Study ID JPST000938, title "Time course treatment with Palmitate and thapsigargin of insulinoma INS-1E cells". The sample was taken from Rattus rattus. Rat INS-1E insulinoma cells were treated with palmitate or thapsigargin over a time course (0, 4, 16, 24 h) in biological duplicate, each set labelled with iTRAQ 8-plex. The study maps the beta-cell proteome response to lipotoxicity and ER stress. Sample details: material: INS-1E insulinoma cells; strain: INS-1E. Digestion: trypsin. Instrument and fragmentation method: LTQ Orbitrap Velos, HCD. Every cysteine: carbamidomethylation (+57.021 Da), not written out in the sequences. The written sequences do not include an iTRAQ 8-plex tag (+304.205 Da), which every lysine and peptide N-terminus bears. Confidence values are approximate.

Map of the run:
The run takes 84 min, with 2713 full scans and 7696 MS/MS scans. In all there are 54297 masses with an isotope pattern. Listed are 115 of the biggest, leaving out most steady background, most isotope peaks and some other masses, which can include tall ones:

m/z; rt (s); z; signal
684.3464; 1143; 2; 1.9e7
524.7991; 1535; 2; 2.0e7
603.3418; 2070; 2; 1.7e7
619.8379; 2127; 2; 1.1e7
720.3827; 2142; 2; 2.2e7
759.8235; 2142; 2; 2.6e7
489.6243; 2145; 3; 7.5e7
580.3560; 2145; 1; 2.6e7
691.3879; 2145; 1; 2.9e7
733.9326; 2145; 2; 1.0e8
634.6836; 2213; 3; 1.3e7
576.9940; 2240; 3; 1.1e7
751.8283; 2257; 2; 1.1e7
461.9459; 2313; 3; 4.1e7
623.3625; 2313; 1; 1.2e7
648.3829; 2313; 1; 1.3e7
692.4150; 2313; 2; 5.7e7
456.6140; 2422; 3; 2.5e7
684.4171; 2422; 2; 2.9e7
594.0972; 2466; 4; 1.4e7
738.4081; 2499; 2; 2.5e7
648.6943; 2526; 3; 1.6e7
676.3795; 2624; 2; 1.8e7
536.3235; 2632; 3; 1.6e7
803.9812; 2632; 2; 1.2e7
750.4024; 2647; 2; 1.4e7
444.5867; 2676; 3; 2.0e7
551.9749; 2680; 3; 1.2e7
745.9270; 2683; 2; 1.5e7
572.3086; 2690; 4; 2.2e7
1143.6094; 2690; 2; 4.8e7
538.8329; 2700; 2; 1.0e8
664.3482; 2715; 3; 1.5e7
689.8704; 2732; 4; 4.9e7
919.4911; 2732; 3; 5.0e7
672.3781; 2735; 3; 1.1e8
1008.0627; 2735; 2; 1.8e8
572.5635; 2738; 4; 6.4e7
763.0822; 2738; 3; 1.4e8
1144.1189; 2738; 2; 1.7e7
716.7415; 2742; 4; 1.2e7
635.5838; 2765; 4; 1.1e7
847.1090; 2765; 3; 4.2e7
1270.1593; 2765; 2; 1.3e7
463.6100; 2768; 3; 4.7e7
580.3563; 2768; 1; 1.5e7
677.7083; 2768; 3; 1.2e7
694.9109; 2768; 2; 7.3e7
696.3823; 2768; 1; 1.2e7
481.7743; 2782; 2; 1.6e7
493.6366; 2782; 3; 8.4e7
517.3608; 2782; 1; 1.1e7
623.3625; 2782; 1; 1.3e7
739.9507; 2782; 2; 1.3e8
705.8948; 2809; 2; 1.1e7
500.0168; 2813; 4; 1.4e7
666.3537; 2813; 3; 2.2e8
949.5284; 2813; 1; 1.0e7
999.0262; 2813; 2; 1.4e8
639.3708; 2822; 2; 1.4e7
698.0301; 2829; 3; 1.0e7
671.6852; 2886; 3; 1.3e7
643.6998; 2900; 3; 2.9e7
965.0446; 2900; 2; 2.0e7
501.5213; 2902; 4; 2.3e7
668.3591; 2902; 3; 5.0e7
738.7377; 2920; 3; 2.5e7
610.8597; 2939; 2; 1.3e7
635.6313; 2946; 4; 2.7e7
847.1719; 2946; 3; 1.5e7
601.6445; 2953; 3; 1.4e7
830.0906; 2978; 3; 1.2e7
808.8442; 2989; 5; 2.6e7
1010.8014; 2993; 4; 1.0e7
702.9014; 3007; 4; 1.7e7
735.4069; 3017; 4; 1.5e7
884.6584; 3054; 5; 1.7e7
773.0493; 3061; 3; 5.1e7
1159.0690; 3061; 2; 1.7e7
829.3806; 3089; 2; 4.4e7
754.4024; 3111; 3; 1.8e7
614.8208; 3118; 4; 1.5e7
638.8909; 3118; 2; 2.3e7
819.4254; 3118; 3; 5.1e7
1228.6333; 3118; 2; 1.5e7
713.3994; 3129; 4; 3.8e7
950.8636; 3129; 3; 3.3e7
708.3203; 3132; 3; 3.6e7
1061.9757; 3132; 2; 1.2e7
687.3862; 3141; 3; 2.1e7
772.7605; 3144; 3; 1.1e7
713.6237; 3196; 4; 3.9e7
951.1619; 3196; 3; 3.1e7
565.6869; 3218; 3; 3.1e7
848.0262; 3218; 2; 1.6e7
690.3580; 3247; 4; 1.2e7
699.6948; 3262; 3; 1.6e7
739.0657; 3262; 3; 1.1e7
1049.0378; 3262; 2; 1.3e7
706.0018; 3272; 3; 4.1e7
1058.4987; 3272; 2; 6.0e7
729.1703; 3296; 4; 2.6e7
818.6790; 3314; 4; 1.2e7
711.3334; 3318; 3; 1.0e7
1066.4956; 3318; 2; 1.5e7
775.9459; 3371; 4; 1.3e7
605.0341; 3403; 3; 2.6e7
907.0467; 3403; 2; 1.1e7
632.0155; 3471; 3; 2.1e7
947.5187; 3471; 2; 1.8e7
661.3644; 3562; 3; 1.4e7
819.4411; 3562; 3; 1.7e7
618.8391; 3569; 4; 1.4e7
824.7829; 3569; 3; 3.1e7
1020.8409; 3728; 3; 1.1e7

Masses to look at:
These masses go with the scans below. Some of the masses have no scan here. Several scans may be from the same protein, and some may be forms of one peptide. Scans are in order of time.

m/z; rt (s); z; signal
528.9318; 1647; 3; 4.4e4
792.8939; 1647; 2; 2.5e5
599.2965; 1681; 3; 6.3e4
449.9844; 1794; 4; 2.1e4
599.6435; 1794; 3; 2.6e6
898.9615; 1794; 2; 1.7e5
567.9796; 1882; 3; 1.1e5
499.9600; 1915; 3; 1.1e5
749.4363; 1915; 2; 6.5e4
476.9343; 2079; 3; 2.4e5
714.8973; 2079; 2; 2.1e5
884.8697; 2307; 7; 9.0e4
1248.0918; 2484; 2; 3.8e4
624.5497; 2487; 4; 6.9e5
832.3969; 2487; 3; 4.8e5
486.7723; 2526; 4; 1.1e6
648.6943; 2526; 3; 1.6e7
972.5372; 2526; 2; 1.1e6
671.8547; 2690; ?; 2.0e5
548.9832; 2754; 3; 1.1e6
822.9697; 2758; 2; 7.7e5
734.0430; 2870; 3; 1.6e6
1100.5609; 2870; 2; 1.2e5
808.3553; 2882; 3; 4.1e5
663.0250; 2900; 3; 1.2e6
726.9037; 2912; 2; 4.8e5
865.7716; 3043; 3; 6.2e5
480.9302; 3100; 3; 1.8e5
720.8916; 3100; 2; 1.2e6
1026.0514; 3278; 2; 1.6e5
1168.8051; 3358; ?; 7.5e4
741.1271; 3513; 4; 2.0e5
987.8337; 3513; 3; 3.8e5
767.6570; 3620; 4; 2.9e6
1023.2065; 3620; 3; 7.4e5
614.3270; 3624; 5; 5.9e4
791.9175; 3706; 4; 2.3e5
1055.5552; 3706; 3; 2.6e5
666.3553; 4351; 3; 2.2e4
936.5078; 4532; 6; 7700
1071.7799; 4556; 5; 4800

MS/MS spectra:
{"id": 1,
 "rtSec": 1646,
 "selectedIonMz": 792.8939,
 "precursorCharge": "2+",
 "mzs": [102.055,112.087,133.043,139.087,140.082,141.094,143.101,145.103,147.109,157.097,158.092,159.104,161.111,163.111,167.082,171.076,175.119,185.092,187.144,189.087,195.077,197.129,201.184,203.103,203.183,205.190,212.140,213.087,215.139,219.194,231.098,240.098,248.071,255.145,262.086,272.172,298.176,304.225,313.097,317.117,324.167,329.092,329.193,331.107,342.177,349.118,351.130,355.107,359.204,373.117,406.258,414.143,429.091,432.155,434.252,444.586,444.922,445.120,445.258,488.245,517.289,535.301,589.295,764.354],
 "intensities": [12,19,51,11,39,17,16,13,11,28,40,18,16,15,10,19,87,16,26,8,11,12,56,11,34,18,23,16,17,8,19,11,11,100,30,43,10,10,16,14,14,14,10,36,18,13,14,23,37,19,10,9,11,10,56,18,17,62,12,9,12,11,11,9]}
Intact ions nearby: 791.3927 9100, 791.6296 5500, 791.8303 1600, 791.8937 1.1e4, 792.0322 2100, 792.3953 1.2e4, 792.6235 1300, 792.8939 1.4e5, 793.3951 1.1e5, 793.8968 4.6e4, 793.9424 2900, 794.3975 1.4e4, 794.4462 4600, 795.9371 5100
Fragment matches:
175.119: y1 +R
272.172: y2 +P
359.204: y3 +S
488.245: y4 +E
589.295: y5 +T
434.252: b1 +E
535.301: b2 +T
158.092: y1-NH3
255.145: y2-NH3
342.177: y3-NH3
517.289: b2-H2O
764.354: b4-H2O
406.258: a1
331.107: int. TCS-H2O
349.118: int. TCS
102.055: immonium E
112.087: immonium R-NH3
133.043: immonium C(cam)
Suggested sequence: ETCSTLTESPR
ID confidence: confident

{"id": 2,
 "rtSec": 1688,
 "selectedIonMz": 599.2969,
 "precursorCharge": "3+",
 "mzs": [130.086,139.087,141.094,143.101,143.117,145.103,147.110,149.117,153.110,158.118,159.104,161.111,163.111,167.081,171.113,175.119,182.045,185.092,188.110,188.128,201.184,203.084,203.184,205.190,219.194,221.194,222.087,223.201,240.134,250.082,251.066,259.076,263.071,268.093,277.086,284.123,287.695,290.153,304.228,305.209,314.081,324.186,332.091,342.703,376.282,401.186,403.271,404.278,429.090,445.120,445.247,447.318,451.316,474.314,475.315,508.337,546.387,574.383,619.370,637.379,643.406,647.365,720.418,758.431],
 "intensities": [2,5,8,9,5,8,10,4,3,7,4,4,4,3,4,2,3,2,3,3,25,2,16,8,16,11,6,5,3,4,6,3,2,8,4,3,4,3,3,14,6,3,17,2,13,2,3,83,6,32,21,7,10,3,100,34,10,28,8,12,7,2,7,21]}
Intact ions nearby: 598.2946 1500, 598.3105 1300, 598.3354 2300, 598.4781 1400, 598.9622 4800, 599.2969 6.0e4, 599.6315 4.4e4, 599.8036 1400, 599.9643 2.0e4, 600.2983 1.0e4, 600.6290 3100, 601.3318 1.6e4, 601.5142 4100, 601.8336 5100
Fragment matches: no ion series assigned
Suggested sequence: none found

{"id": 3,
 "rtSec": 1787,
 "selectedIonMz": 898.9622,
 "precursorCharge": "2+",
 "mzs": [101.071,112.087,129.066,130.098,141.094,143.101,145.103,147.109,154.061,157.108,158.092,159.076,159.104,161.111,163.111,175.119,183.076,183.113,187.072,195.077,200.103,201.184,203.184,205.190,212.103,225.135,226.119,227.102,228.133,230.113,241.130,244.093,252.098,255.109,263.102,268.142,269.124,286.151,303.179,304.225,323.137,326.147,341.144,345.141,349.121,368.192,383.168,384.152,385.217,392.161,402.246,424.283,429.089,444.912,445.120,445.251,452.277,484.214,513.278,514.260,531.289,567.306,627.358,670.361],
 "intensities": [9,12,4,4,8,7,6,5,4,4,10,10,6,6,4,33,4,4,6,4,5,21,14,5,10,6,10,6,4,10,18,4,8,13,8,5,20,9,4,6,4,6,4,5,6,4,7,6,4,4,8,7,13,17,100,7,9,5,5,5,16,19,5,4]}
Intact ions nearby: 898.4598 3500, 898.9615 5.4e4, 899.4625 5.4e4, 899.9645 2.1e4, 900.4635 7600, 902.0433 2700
Fragment matches:
175.119: y1 +R
303.179: y2 +Q
402.246: y3 +V
531.289: y4 +E
452.277: b1 +F
567.306: b2 +D
157.108: y1-H2O
158.092: y1-NH3
286.151: y2-NH3
385.217: y3-NH3
513.278: y4-H2O
514.260: y4-NH3
670.361: y5-NH3
424.283: a1
212.103: int. TGA-H2O
230.113: int. TGA
244.093: int. GAD
345.141: int. TGAD
101.071: immonium Q
112.087: immonium R-NH3
Suggested sequence: FDAQTGADREVQR
ID confidence: confident

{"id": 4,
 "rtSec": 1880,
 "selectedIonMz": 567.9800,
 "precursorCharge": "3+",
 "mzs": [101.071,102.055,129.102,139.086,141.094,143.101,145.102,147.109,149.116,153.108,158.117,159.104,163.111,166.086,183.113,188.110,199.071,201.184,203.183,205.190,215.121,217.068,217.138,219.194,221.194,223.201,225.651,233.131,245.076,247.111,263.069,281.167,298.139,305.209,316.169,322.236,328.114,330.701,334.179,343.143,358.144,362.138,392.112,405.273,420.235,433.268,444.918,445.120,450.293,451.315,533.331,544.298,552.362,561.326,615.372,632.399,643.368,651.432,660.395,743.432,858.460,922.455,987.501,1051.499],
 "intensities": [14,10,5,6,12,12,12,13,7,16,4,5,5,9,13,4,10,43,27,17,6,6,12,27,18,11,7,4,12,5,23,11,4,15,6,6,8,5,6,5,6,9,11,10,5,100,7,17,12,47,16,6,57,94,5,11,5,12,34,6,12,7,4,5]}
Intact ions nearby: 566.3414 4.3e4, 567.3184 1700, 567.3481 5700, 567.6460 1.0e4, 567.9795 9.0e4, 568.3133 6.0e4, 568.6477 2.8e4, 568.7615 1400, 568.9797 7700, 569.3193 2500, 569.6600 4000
Fragment matches:
451.315: y1 +K
552.362: y2 +T
651.432: y3 +V
433.268: b1 +Q
561.326: b2 +Q
660.395: b3 +V
922.455: b5 +M[Oxidation]D
1051.499: b6 +E
544.298: b2-NH3
643.368: b3-NH3
743.432: b4-CH4SO
858.460: b5-CH4SO
987.501: b6-CH4SO
405.273: a1
533.331: a2
632.399: a3
245.076: int. DE
247.111: int. VM[Oxidation]
263.069: int. M[Oxidation]D
362.138: int. VM[Oxidation]D
392.112: int. M[Oxidation]DE
101.071: immonium Q
102.055: immonium E
305.209: intact tag
Suggested sequence: QQVM[Oxidation]DEVTK
ID confidence: confident

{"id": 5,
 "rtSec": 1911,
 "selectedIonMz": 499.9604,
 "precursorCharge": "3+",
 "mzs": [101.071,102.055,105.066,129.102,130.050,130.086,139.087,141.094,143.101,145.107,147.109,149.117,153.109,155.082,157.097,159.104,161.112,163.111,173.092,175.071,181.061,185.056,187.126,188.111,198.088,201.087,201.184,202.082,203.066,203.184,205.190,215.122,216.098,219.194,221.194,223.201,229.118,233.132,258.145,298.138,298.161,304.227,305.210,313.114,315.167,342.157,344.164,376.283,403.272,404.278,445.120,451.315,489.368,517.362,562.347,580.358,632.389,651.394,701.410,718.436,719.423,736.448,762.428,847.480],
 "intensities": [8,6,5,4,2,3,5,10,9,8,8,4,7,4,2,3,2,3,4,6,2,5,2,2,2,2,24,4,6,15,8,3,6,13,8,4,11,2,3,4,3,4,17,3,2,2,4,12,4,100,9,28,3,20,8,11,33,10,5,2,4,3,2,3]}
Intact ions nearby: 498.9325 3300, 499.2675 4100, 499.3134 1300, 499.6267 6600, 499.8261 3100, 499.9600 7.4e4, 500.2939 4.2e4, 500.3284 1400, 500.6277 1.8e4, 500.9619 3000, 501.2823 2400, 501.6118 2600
Fragment matches:
451.315: y1 +K
580.358: y2 +E
651.394: y3 +A
404.278: b1 +V
517.362: b2 +I
632.389: b3 +D
719.423: b4 +S
847.480: b5 +Q
562.347: y2-H2O
762.428: y4-NH3
701.410: b4-H2O
376.283: a1
489.368: a2
173.092: int. AE-CO
175.071: int. DS-CO
185.056: int. DS-H2O
198.088: int. SQ-H2O
201.087: int. AE
203.066: int. DS
216.098: int. SQ
229.118: int. ID
101.071: immonium Q
102.055: immonium E
305.210: intact tag
Suggested sequence: VIDSQAEK
ID confidence: confident

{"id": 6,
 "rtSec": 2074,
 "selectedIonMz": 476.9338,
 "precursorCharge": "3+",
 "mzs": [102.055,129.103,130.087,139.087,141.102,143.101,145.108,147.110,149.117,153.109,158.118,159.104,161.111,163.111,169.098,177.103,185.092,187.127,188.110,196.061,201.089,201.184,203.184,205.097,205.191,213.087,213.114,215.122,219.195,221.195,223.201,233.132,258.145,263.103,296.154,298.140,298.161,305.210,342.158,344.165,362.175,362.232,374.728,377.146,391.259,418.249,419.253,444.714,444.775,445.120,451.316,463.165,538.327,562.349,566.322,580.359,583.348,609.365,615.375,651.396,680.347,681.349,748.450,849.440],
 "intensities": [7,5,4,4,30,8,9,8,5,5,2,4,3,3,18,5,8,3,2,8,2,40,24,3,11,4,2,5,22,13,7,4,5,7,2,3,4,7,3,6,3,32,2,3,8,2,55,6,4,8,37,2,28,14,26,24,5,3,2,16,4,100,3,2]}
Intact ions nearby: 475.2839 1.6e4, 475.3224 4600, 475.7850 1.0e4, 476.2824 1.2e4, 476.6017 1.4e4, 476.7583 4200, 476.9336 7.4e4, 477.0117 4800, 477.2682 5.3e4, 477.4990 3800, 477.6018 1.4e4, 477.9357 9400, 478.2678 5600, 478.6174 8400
Fragment matches:
451.316: y1 +K
580.359: y2 +E
651.396: y3 +A
748.450: y4 +P
374.728: y4^2+
362.232: b1 +G
419.253: b2 +G
566.322: b3 +F
681.349: b4 +D
849.440: b6 +PA
562.349: y2-H2O
391.259: a2
538.327: a3
141.102: int. PA-CO
169.098: int. PA
177.103: int. GF-CO
185.092: int. DP-CO
201.089: int. AE
205.097: int. GF
213.087: int. DP
263.103: int. FD
298.140: int. PAE
102.055: immonium E
305.210: intact tag
Suggested sequence: GGFDPAEK
ID confidence: confident

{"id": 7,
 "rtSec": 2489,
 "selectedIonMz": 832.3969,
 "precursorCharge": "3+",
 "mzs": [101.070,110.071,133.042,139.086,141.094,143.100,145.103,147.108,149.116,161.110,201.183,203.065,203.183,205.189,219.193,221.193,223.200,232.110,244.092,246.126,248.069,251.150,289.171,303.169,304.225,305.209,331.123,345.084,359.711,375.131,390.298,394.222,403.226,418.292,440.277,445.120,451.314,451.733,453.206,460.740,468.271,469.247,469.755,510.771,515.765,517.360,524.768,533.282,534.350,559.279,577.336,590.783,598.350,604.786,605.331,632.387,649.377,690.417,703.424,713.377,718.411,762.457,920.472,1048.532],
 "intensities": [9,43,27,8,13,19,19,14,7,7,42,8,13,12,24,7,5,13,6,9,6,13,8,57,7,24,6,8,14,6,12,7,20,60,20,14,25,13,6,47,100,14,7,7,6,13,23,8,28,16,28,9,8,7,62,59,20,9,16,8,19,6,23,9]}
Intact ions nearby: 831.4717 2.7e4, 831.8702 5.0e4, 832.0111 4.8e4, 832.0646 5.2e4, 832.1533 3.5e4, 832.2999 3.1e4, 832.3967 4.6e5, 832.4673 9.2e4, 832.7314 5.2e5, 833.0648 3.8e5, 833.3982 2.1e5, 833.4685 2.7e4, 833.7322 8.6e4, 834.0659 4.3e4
Fragment matches:
451.314: y1 +K
598.350: y2 +M[Oxidation]
713.377: y3 +D
468.271: b1 +Y
605.331: b2 +H
303.169: b2^2+
718.411: b3 +L
359.711: b3^2+
403.226: b4^2+ +S
920.472: b5 +D
460.740: b5^2+
1048.532: b6 +Q
524.768: b6^2+
604.786: b7^2+ +C
534.350: y2-CH4SO
649.377: y3-CH4SO
762.457: y4-CH4SO
394.222: b4-H2O^2+
451.733: b5-H2O^2+
515.765: b6-H2O^2+
440.277: a1
577.336: a2
690.417: a3
203.065: int. SD
244.092: int. DQ
248.069: int. SC
251.150: int. HL
331.123: int. SDQ
375.131: int. CVD
453.206: int. HLSD
101.070: immonium Q
110.071: immonium H
133.042: immonium C(cam)
305.209: intact tag
Suggested sequence: YHLSDQCVDSCLDM[Oxidation]K
ID confidence: confident

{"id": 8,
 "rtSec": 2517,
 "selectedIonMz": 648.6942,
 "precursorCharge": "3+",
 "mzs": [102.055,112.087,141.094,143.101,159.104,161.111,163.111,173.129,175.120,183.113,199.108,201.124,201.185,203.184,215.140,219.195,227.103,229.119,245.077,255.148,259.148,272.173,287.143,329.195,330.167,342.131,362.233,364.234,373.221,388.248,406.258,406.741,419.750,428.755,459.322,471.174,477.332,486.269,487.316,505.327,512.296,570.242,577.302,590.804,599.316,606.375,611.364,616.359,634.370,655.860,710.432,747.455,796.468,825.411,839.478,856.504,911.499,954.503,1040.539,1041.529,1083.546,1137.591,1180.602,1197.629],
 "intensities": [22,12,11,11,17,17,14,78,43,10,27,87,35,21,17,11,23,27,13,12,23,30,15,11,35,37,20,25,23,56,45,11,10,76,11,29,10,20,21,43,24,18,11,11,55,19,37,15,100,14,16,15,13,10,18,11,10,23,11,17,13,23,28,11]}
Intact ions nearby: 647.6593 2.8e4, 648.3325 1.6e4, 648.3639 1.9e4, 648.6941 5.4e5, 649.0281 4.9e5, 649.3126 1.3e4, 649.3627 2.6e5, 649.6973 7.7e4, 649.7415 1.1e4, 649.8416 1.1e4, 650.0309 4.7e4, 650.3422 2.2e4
Fragment matches:
175.120: y1 +R
272.173: y2 +P
373.221: y3 +T
364.234: y6^2+ +VVR
856.504: y7 +E
428.755: y7^2+
486.269: y8^2+ +D
1197.629: y10 +PE
599.316: y10^2+
655.860: y11^2+ +I
406.258: b1 +T
505.327: b2 +V
634.370: b3 +E
747.455: b4 +I
255.148: y2-NH3
512.296: y4-NH3
611.364: y5-NH3
710.432: y6-NH3
839.478: y7-NH3
419.750: y7-H2O^2+
954.503: y8-NH3
1083.546: y9-NH3
1180.602: y10-NH3
590.804: y10-NH3^2+
487.316: b2-H2O
616.359: b3-H2O
477.332: a2
606.375: a3
199.108: int. TP
201.124: int. VE-CO
227.103: int. PE
229.119: int. VE
245.077: int. ED
342.131: int. PED
471.174: int. PEDE
570.242: int. PEDEV
102.055: immonium E
112.087: immonium R-NH3
Suggested sequence: TVEIPEDEVVRTPR
ID confidence: confident

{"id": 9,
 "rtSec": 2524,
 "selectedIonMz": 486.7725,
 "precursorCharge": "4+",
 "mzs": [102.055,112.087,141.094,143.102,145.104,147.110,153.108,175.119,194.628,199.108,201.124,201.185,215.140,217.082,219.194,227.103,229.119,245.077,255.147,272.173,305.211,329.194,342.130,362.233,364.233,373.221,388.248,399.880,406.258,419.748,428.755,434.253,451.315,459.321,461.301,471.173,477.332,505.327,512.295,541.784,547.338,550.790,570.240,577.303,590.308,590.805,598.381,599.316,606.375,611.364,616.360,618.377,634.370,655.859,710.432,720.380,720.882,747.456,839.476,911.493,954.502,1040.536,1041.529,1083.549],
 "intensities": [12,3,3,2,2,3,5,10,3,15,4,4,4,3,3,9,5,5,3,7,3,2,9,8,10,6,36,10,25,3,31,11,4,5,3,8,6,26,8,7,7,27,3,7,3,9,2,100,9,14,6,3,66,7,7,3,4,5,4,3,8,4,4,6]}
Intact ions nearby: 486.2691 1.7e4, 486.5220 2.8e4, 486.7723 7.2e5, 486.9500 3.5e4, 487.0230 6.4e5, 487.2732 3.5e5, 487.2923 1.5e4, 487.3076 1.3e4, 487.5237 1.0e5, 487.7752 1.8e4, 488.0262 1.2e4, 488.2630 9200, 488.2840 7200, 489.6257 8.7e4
The same neutral mass as scan 8, at another charge and at about the same time. Recurring here: that scan's b4, y1, y2, y3, y6^2+, y7^2+, y10^2+ and y11^2+.
Fragment matches:
175.119: y1 +R
272.173: y2 +P
373.221: y3 +T
364.233: y6^2+ +VVR
428.755: y7^2+ +E
550.790: y9^2+ +ED
599.316: y10^2+ +P
399.880: y10^3+
655.859: y11^2+ +I
720.380: y12^2+ +E
406.258: b1 +T
505.327: b2 +V
634.370: b3 +E
747.456: b4 +I
255.147: y2-NH3
512.295: y4-NH3
611.364: y5-NH3
710.432: y6-NH3
839.476: y7-NH3
419.748: y7-H2O^2+
954.502: y8-NH3
1083.549: y9-NH3
541.784: y9-H2O^2+
590.308: y10-H2O^2+
590.805: y10-NH3^2+
616.360: b3-H2O
477.332: a2
606.375: a3
199.108: int. TP
201.124: int. VE-CO
217.082: int. ED-CO
227.103: int. PE
229.119: int. VE
245.077: int. ED
342.130: int. PED
471.173: int. PEDE
570.240: int. PEDEV
102.055: immonium E
112.087: immonium R-NH3
305.211: intact tag
720.882: y12^2+ iso1
Suggested sequence: TVEIPEDEVVRTPR
ID confidence: confident

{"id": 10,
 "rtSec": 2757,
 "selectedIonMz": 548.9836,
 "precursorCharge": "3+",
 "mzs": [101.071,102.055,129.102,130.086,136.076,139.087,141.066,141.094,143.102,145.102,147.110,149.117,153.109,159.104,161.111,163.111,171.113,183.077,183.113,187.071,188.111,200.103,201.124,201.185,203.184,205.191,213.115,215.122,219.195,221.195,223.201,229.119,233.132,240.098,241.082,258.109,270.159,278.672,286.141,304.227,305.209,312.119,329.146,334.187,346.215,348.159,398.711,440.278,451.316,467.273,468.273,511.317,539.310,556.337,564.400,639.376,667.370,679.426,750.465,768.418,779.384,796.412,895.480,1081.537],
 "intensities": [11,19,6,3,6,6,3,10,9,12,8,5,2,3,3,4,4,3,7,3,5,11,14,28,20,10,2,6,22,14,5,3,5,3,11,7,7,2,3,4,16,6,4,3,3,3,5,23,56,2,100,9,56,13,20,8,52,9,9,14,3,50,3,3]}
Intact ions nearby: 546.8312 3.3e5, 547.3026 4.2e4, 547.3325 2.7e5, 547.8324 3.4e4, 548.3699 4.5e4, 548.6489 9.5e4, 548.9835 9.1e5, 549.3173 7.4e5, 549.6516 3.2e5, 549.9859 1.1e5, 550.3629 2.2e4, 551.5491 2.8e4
Fragment matches:
451.316: y1 +K
564.400: y2 +L
679.426: y3 +D
750.465: y4 +A
468.273: b1 +Y
539.310: b2 +A
667.370: b3 +Q
796.412: b4 +E
895.480: b5 +V
1081.537: b7 +AD
779.384: b4-NH3
440.278: a1
511.317: a2
639.376: a3
768.418: a4
171.113: int. VA
187.071: int. AD
200.103: int. AQ
201.124: int. EV-CO
229.119: int. EV
240.098: int. QE-H2O
258.109: int. QE
286.141: int. VAD
329.146: int. AQE
101.071: immonium Q
102.055: immonium E
136.076: immonium Y
305.209: intact tag
Suggested sequence: YAQEVADLK
ID confidence: confident

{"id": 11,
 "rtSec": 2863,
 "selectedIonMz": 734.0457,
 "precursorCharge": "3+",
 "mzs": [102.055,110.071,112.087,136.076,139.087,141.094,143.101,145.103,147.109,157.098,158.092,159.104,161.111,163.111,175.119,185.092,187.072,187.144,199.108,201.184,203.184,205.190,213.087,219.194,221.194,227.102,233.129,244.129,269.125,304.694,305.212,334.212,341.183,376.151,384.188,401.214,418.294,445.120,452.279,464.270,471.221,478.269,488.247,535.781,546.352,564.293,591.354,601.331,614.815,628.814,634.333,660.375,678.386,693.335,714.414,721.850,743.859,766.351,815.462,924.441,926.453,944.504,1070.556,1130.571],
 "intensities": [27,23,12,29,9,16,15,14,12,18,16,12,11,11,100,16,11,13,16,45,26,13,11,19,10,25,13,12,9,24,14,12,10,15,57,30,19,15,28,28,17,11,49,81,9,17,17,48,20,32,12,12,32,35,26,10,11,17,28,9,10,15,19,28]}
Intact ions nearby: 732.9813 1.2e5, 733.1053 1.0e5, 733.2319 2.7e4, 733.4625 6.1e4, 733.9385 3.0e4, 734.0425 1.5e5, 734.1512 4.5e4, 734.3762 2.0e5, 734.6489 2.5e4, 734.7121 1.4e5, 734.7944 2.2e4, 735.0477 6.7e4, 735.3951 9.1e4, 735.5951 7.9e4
Fragment matches:
175.119: y1 +R
401.214: y3 +PE
488.247: y4 +S
601.331: y5 +L
714.414: y6 +L
815.462: y7 +T
944.504: y8 +E
1130.571: y10 +GE
452.279: b1 +F
304.694: b2^2+ +R
478.269: b5^2+ +SPY
1070.556: b6 +D
535.781: b6^2+
564.293: b7^2+ +G
628.814: b8^2+ +E
693.335: b9^2+ +E
743.859: b10^2+ +T
158.092: y1-NH3
384.188: y3-NH3
471.221: y4-NH3
591.354: b2-NH3
678.386: b3-NH3
157.098: int. SP-CO
185.092: int. SP
187.072: int. GE
199.108: int. PE-CO
227.102: int. PE
376.151: int. PYD
102.055: immonium E
112.087: immonium R-NH3
136.076: immonium Y
305.212: intact tag
Suggested sequence: FRSPYDGEETLLSPER
ID confidence: confident

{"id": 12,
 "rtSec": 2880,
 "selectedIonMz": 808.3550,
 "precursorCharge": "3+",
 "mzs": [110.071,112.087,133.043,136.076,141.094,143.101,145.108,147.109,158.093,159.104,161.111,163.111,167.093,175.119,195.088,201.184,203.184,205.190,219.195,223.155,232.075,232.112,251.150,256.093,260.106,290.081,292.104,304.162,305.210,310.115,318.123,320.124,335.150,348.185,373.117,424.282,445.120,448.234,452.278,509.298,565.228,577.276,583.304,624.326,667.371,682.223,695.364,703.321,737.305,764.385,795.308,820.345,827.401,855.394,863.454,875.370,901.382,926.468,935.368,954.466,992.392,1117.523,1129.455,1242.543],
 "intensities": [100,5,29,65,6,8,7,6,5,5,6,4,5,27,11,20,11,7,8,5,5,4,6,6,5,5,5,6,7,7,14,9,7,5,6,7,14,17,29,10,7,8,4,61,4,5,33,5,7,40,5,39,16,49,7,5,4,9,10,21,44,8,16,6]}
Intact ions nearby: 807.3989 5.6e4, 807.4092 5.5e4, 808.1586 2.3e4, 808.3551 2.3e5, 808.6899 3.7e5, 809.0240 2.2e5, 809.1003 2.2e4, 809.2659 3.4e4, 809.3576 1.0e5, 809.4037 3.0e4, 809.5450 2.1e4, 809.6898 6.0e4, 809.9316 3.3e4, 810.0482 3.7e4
Fragment matches:
175.119: y1 +R
335.150: y2 +C
448.234: y3 +I
577.276: y4 +E
737.305: y5 +C
452.278: b1 +F
509.298: b2 +G
624.326: b3 +D
695.364: b4 +A
855.394: b5 +C
954.466: b6 +V
1117.523: b7 +Y
158.093: y1-NH3
318.123: y2-NH3
820.345: y6-CH4SO
935.368: y7-CH4SO
992.392: y8-CH4SO
1129.455: y9-CH4SO
1242.543: y10-CH4SO
424.282: a1
667.371: a4
827.401: a5
926.468: a6
167.093: int. HG-CO
195.088: int. HG
223.155: int. LH-CO
232.075: int. AC
232.112: int. CV-CO
251.150: int. LH
260.106: int. CV
290.081: int. CE
310.115: int. HGD
110.071: immonium H
112.087: immonium R-NH3
133.043: immonium C(cam)
136.076: immonium Y
305.210: intact tag
Suggested sequence: FGDACVYLHGDM[Oxidation]CEICR
ID confidence: confident

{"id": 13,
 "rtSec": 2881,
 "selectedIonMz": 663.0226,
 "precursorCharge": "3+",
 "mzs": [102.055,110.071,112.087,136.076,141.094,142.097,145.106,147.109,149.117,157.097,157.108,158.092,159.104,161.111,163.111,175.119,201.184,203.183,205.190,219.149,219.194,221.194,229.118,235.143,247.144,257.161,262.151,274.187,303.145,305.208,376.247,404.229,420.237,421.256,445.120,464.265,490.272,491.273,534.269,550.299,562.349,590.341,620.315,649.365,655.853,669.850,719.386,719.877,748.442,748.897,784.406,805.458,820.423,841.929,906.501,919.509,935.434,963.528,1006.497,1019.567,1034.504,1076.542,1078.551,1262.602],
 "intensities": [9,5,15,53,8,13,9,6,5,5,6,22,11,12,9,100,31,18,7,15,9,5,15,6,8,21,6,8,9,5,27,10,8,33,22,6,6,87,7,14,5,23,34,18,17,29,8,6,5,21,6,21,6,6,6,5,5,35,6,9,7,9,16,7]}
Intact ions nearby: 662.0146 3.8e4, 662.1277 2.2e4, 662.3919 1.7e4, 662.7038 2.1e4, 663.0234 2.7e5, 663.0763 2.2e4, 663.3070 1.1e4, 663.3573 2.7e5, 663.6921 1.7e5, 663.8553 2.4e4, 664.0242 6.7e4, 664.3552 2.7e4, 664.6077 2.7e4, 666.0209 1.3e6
Fragment matches:
175.119: y1 +R
274.187: y2 +V
421.256: y3 +F
550.299: y4 +E
649.365: y5 +V
748.442: y6 +V
805.458: y7 +G
906.501: y8 +T
963.528: y9 +G
1078.551: y10 +D
748.897: y13^2+ +VYR
376.247: b1 +A
491.273: b2 +D
590.341: b3 +V
620.315: b9^2+
669.850: b10^2+ +V
719.386: b11^2+ +V
157.108: y1-H2O
158.092: y1-NH3
257.161: y2-NH3
404.229: y3-NH3
562.349: a3
157.097: int. GV
219.149: int. FV-CO
229.118: int. VE
247.144: int. FV
534.269: int. DVYR
102.055: immonium E
112.087: immonium R-NH3
136.076: immonium Y
305.208: intact tag
719.877: b11^2+ iso1
Suggested sequence: ADVYRDGTGVVEFVR
ID confidence: confident

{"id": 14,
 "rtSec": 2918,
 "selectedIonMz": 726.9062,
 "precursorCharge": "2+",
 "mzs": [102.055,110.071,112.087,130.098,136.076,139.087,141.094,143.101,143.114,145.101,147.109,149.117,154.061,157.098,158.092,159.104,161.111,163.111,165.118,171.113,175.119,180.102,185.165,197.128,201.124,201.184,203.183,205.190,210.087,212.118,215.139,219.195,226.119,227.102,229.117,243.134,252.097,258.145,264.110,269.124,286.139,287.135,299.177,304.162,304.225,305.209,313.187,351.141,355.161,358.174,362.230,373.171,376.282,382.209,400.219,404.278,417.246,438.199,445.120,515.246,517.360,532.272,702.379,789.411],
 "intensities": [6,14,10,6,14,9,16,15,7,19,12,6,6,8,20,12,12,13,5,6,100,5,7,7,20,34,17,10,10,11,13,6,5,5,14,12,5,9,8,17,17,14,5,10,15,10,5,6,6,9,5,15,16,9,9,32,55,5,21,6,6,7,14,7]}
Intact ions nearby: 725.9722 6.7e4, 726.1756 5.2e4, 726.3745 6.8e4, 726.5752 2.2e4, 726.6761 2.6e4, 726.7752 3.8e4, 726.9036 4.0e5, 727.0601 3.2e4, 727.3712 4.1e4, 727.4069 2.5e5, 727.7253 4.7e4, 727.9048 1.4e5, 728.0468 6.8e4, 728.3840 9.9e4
Fragment matches: no ion series assigned
Suggested sequence: none found

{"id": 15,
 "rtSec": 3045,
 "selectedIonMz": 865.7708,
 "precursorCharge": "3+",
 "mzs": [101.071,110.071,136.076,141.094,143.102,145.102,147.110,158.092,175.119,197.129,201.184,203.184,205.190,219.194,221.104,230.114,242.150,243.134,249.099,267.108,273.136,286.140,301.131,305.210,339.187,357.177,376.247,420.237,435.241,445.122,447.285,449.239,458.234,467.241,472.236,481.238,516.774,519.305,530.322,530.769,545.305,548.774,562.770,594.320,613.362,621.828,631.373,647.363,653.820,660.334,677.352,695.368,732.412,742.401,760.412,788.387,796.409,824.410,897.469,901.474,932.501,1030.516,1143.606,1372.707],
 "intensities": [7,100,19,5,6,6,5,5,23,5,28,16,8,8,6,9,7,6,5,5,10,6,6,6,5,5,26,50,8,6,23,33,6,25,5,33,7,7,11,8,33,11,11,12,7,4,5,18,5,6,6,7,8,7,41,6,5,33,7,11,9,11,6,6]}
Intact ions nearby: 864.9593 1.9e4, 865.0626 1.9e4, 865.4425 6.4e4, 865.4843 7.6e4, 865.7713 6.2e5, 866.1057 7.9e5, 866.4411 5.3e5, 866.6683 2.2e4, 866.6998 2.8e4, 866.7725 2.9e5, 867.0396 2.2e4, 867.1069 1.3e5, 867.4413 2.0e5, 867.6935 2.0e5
Fragment matches:
175.119: y1 +R
545.305: y4 +LQE
660.334: y5 +D
788.387: y6 +Q
901.474: y7 +L
1030.516: y8 +E
1143.606: y9 +L
1372.707: y11 +TQ
376.247: b1 +A
447.285: b2 +A
594.320: b3 +M[Oxidation]
695.368: b4 +T
824.410: b5 +E
481.238: b6^2+ +H
562.770: b7^2+ +Y
158.092: y1-NH3
530.322: b3-CH4SO
631.373: b4-CH4SO
677.352: b4-H2O
760.412: b5-CH4SO
897.469: b6-CH4SO
472.236: b6-H2O^2+
653.820: b9-H2O^2+
796.409: a5
230.114: int. TQ
242.150: int. QL
243.134: int. LE
249.099: int. EH-H2O
267.108: int. EH
273.136: int. HY-CO
301.131: int. HY
357.177: int. LQD
101.071: immonium Q
110.071: immonium H
136.076: immonium Y
305.210: intact tag
Suggested sequence: AAM[Oxidation]TEHYVTQLELQDLQER
ID confidence: confident

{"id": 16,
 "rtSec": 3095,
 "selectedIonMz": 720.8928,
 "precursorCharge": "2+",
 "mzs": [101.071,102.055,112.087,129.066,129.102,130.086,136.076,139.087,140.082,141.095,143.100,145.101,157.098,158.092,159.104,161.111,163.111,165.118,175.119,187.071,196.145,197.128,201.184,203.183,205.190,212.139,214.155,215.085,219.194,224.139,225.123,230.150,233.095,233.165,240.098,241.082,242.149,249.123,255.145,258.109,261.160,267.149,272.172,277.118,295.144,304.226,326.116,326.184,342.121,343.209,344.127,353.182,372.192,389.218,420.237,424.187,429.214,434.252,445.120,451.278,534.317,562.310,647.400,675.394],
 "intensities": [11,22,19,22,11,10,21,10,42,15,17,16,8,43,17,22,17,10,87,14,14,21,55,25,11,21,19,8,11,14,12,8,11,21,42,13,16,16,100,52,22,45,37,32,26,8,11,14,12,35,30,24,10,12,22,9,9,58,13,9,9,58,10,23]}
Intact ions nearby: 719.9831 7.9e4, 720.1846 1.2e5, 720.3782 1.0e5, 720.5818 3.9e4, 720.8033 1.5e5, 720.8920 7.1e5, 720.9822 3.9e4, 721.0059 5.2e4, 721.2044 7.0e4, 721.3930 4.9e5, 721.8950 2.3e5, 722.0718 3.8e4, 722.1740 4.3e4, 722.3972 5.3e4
Fragment matches:
175.119: y1 +R
272.172: y2 +P
343.209: y3 +A
434.252: b1 +E
562.310: b2 +Q
675.394: b3 +L
158.092: y1-NH3
255.145: y2-NH3
326.184: y3-NH3
534.317: a2
647.400: a3
389.218: int. QLF
424.187: int. FFE
101.071: immonium Q
102.055: immonium E
112.087: immonium R-NH3
Suggested sequence: EQLFFEAPR
ID confidence: confident

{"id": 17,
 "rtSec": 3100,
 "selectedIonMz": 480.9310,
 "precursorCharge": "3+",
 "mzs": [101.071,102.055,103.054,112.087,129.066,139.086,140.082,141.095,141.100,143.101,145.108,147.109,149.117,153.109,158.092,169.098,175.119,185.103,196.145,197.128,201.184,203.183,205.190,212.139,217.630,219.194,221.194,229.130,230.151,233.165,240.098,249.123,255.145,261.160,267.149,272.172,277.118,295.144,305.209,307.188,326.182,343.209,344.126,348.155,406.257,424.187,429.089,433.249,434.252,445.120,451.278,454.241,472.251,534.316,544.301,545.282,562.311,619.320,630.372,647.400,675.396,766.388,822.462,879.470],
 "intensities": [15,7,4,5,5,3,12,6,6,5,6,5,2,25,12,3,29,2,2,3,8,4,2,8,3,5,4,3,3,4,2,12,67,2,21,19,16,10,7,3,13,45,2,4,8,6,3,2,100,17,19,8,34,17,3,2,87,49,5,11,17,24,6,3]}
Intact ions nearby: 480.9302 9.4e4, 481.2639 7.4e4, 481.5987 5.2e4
Same neutral mass as scan 16, at another charge and at about the same time. Shared peaks include that scan's b1, b2, b3, y1, y2 and y3.
Fragment matches:
175.119: y1 +R
272.172: y2 +P
343.209: y3 +A
472.251: y4 +E
619.320: y5 +F
766.388: y6 +F
879.470: y7 +L
434.252: b1 +E
562.311: b2 +Q
675.396: b3 +L
822.462: b4 +F
158.092: y1-NH3
255.145: y2-NH3
326.182: y3-NH3
454.241: y4-H2O
544.301: b2-H2O
545.282: b2-NH3
406.257: a1
534.316: a2
647.400: a3
141.100: int. AP-CO
169.098: int. AP
233.165: int. LF-CO
249.123: int. FE-CO
261.160: int. LF
267.149: int. FF-CO
277.118: int. FE
295.144: int. FF
348.155: int. FEA
424.187: int. FFE
101.071: immonium Q
102.055: immonium E
112.087: immonium R-NH3
305.209: intact tag
Suggested sequence: EQLFFEAPR
ID confidence: confident

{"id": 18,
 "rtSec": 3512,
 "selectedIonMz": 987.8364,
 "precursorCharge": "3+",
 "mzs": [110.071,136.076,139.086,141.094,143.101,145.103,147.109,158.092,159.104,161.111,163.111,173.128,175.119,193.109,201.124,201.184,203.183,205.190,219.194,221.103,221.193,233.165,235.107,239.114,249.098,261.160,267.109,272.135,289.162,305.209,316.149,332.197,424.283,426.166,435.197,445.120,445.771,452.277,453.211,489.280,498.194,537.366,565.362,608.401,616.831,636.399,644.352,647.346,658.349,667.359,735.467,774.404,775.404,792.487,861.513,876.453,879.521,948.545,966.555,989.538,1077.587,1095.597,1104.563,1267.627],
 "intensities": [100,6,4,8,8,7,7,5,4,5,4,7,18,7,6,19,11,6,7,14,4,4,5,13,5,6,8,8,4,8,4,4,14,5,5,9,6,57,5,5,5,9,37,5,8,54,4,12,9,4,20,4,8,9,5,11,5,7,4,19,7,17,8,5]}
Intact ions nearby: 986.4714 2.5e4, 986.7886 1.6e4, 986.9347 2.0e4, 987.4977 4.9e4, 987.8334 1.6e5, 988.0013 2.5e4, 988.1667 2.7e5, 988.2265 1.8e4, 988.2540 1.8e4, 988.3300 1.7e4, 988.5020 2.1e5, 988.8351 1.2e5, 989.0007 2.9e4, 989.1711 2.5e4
Fragment matches:
175.119: y1 +R
289.162: y2 +N
489.280: y4 +SL
647.346: y6 +GT
775.404: y7 +Q
876.453: y8 +T
989.538: y9 +L
1104.563: y10 +D
1267.627: y11 +Y
452.277: b1 +F
565.362: b2 +L
636.399: b3 +A
735.467: b4 +V
792.487: b5 +G
879.521: b6 +S
966.555: b7 +S
1095.597: b8 +E
616.831: b9^2+ +H
667.359: b10^2+ +T
774.404: b12^2+ +VD
158.092: y1-NH3
272.135: y2-NH3
861.513: b6-H2O
948.545: b7-H2O
1077.587: b8-H2O
658.349: b10-H2O^2+
424.283: a1
537.366: a2
608.401: a3
173.128: int. TV-CO
201.124: int. TV
221.103: int. HT-H2O
239.114: int. HT
249.098: int. EH-H2O
267.109: int. EH
316.149: int. TVD
426.166: int. DFY
453.211: int. HTVD
110.071: immonium H
136.076: immonium Y
305.209: intact tag
Suggested sequence: FLAVGSSEHTVDFYDLTQGTSLNR
ID confidence: confident

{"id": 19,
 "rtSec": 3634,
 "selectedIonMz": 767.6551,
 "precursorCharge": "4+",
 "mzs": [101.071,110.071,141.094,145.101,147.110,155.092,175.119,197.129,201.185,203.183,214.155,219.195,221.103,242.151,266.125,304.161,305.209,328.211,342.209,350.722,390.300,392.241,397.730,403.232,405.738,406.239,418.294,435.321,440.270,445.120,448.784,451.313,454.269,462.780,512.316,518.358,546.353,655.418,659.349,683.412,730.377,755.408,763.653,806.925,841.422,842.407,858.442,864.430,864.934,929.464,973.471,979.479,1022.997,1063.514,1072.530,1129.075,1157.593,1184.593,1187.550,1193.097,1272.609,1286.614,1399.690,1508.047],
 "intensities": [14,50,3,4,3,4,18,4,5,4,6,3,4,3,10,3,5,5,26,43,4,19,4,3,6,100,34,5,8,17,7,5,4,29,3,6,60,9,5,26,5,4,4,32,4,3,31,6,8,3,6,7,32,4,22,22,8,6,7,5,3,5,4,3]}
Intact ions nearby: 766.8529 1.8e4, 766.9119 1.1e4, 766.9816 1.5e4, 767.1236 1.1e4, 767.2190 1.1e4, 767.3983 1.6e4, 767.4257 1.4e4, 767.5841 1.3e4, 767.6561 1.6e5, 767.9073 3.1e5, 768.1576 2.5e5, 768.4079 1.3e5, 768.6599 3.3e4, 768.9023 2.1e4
Fragment matches:
175.119: y1 +R
304.161: y2 +E
403.232: y3 +V
659.349: y5 +QQ
730.377: y6 +A
858.442: y7 +Q
973.471: y8 +D
1157.593: y10 +AL
1272.609: y11 +D
806.925: y14^2+ +ALR
864.430: y15^2+ +D
979.479: y17^2+ +TE
1022.997: y18^2+ +S
1072.530: y19^2+ +V
1129.075: y20^2+ +L
1193.097: y21^2+ +Q
841.422: y22^3+ +H
418.294: b1 +L
546.353: b2 +Q
683.412: b3 +H
342.209: b3^2+
406.239: b4^2+ +Q
462.780: b5^2+ +L
512.316: b6^2+ +V
1063.514: y19-H2O^2+
1184.593: y21-NH3^2+
397.730: b4-NH3^2+
454.269: b5-NH3^2+
755.408: b11-NH3^2+
390.300: a1
518.358: a2
655.418: a3
214.155: int. QL-CO
242.151: int. QL
266.125: int. QH
101.071: immonium Q
110.071: immonium H
305.209: intact tag
864.934: y15^2+ iso1
Suggested sequence: LQHQLVSTEDALRDALDQAQQVER
ID confidence: confident

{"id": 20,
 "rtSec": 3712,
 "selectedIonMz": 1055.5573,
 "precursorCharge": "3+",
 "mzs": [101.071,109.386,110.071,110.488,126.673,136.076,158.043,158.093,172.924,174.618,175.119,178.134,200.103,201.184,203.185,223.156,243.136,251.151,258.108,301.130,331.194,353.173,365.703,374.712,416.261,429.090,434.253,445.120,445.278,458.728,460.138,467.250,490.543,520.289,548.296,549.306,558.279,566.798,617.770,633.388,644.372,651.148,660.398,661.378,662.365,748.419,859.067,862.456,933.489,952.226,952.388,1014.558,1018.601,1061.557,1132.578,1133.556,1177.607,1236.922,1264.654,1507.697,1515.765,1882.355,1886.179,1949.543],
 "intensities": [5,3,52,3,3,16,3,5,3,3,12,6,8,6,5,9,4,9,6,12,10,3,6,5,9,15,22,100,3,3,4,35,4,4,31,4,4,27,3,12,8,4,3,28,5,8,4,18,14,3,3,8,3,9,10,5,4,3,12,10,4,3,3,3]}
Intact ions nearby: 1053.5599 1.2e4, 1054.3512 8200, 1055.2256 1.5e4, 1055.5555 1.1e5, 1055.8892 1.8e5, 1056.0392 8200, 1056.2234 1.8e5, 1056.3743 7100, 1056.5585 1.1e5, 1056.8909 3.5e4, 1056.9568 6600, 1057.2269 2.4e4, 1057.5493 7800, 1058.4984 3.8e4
Fragment matches:
175.119: y1 +R
416.261: y3 +QL
644.372: y5 +VE
1014.558: y8 +LQE
1177.607: y9 +Y
1264.654: y10 +S
434.253: b1 +E
548.296: b2 +N
661.378: b3 +I
748.419: b4 +S
862.456: b5 +N
933.489: b6 +A
1061.557: b7 +Q
1132.578: b8 +A
158.093: y1-NH3
633.388: a3
200.103: int. AQ
223.156: int. HL-CO
243.136: int. LE
251.151: int. HL
258.108: int. QE
301.130: int. YH
101.071: immonium Q
110.071: immonium H
136.076: immonium Y
549.306: b2 iso1
Suggested sequence: ENISNAQALLEYHLSYLQEVEQLR
ID confidence: confident

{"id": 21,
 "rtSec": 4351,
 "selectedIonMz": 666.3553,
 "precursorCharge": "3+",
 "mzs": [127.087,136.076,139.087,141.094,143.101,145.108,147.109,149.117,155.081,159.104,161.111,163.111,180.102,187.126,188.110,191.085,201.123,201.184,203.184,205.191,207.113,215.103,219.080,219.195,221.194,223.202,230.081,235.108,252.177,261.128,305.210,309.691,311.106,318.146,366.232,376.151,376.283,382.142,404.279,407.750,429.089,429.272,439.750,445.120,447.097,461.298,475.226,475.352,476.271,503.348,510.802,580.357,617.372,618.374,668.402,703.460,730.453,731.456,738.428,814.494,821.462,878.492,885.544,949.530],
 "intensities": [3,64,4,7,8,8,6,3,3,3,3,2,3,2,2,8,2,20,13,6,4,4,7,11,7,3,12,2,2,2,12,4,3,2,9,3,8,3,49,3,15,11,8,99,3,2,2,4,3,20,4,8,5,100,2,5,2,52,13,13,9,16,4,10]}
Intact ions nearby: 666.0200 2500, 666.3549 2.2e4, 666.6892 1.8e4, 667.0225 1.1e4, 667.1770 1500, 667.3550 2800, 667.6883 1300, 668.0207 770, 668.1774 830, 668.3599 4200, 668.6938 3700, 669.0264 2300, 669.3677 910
Fragment matches:
580.357: y2 +KE
738.428: y4 +AS
404.279: b1 +V
503.348: b2 +V
618.374: b3 +D
731.456: b4 +L
878.492: b5 +M[Oxidation]
949.530: b6 +A
821.462: y5-CH4SO
814.494: b5-CH4SO
376.283: a1
475.352: a2
703.460: a4
191.085: int. M[Oxidation]A-CO
207.113: int. AY-CO
215.103: int. VD
219.080: int. M[Oxidation]A
235.108: int. AY
261.128: int. LM[Oxidation]
311.106: int. YM[Oxidation]
376.151: int. DLM[Oxidation]
382.142: int. M[Oxidation]AY
475.226: int. VDLM[Oxidation]
136.076: immonium Y
305.210: intact tag
Suggested sequence: VVDLM[Oxidation]AYM[Oxidation]ASKE
ID confidence: confident

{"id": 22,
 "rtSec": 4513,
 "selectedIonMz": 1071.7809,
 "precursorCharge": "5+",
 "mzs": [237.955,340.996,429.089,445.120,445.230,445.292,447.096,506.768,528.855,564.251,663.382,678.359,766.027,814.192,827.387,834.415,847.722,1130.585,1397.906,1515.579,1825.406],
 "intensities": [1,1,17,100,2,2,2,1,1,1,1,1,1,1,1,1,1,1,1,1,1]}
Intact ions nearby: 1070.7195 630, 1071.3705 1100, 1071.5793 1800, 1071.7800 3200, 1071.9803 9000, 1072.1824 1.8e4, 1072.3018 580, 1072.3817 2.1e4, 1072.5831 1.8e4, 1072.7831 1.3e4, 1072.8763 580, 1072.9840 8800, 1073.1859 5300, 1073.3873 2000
Fragment matches: no ion series assigned
Suggested sequence: none found

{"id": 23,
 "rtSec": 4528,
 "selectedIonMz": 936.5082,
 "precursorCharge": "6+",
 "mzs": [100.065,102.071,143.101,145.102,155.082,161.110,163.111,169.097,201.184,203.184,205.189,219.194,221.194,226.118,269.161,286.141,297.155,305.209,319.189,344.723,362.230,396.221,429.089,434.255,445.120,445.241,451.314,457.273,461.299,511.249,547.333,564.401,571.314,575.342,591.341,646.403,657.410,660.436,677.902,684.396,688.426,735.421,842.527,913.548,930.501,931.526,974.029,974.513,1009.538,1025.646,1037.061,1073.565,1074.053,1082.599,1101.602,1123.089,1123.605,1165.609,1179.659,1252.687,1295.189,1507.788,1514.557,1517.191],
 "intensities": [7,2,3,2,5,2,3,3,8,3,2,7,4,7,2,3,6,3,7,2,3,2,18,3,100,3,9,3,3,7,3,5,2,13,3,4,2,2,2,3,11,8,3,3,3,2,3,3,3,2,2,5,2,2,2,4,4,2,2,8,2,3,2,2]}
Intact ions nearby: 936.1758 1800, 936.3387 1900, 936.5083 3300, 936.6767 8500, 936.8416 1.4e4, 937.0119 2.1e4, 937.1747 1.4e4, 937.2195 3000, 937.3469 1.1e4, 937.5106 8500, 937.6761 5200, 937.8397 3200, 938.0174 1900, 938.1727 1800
Fragment matches: no ion series assigned
Suggested sequence: not identified

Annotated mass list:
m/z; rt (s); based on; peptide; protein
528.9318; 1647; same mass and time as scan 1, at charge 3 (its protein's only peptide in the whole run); ETCSTLTESPR; Edc4 (rests on one peptide)
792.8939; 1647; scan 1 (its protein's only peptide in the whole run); ETCSTLTESPR; Edc4 (rests on one peptide)
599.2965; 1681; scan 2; unknown; -
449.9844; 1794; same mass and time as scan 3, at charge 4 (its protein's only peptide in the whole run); FDAQTGADREVQR; Psmc4 (rests on one peptide)
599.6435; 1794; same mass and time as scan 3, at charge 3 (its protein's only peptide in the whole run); FDAQTGADREVQR; Psmc4 (rests on one peptide)
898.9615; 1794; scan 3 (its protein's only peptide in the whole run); FDAQTGADREVQR; Psmc4 (rests on one peptide)
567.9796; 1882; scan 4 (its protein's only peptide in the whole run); QQVM[Oxidation]DEVTK; Mcur1 (rests on one peptide)
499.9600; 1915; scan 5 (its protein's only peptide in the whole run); VIDSQAEK; Traf3 (rests on one peptide)
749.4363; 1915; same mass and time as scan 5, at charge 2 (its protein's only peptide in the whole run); VIDSQAEK; Traf3 (rests on one peptide)
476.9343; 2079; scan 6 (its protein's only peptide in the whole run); GGFDPAEK; LIM and senescent cell antigen-like-containing domain protein (A6K3T2) (rests on one peptide)
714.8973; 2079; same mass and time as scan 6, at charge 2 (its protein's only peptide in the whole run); GGFDPAEK; LIM and senescent cell antigen-like-containing domain protein (A6K3T2) (rests on one peptide)
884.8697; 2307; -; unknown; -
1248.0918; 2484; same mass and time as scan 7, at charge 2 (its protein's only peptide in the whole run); YHLSDQCVDSCLDM[Oxidation]K; Vwa5al1 (rests on one peptide)
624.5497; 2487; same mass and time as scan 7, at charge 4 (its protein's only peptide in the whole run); YHLSDQCVDSCLDM[Oxidation]K; Vwa5al1 (rests on one peptide)
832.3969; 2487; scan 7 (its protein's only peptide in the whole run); YHLSDQCVDSCLDM[Oxidation]K; Vwa5al1 (rests on one peptide)
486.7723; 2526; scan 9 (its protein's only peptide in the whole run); TVEIPEDEVVRTPR; Mtdh (rests on one peptide)
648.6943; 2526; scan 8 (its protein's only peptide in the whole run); TVEIPEDEVVRTPR; Mtdh (rests on one peptide)
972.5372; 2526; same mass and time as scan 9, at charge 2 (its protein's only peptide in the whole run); TVEIPEDEVVRTPR; Mtdh (rests on one peptide)
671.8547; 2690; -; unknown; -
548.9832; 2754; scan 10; YAQEVADLK; Clip2
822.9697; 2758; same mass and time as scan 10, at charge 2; YAQEVADLK; Clip2
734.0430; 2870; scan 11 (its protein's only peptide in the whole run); FRSPYDGEETLLSPER; Qtrt1 (rests on one peptide)
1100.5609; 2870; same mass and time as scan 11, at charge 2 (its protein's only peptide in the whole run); FRSPYDGEETLLSPER; Qtrt1 (rests on one peptide)
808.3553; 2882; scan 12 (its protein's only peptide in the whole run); FGDACVYLHGDM[Oxidation]CEICR; Mkrn2 (rests on one peptide)
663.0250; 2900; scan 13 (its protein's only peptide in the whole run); ADVYRDGTGVVEFVR; Srsf1 (rests on one peptide)
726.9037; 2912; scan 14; unknown; -
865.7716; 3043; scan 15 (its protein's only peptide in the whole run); AAM[Oxidation]TEHYVTQLELQDLQER; Syne1 (rests on one peptide)
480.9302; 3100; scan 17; EQLFFEAPR; Eml6
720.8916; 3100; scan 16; EQLFFEAPR; Eml6
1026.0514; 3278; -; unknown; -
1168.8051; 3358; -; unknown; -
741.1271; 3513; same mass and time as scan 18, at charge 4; FLAVGSSEHTVDFYDLTQGTSLNR; Eml6
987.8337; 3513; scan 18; FLAVGSSEHTVDFYDLTQGTSLNR; Eml6
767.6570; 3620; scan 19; LQHQLVSTEDALRDALDQAQQVER; Clip2
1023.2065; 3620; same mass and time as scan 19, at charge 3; LQHQLVSTEDALRDALDQAQQVER; Clip2
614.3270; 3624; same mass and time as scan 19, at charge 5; LQHQLVSTEDALRDALDQAQQVER; Clip2
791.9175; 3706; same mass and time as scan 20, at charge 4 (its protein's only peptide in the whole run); ENISNAQALLEYHLSYLQEVEQLR; Fxr2 (rests on one peptide)
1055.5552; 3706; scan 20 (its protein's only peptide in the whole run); ENISNAQALLEYHLSYLQEVEQLR; Fxr2 (rests on one peptide)
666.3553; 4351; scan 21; VVDLM[Oxidation]AYM[Oxidation]ASKE; Gapdh
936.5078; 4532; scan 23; unknown; -
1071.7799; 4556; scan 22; unknown; -

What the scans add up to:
- Scans 10 and 19: 2 peptides of CAP-GLY domain containing linker protein 2 (Clip2, G3V949, Rattus norvegicus). These scans cover residues 589-597 and 987-1010 of its 1047 residues.
- Scans 16, 17 and 18: 2 peptides of EMAP like 6 (Eml6, A0ABK0LRF1, Rattus norvegicus). These scans cover residues 1148-1156 and 1792-1815 of its 1966 residues.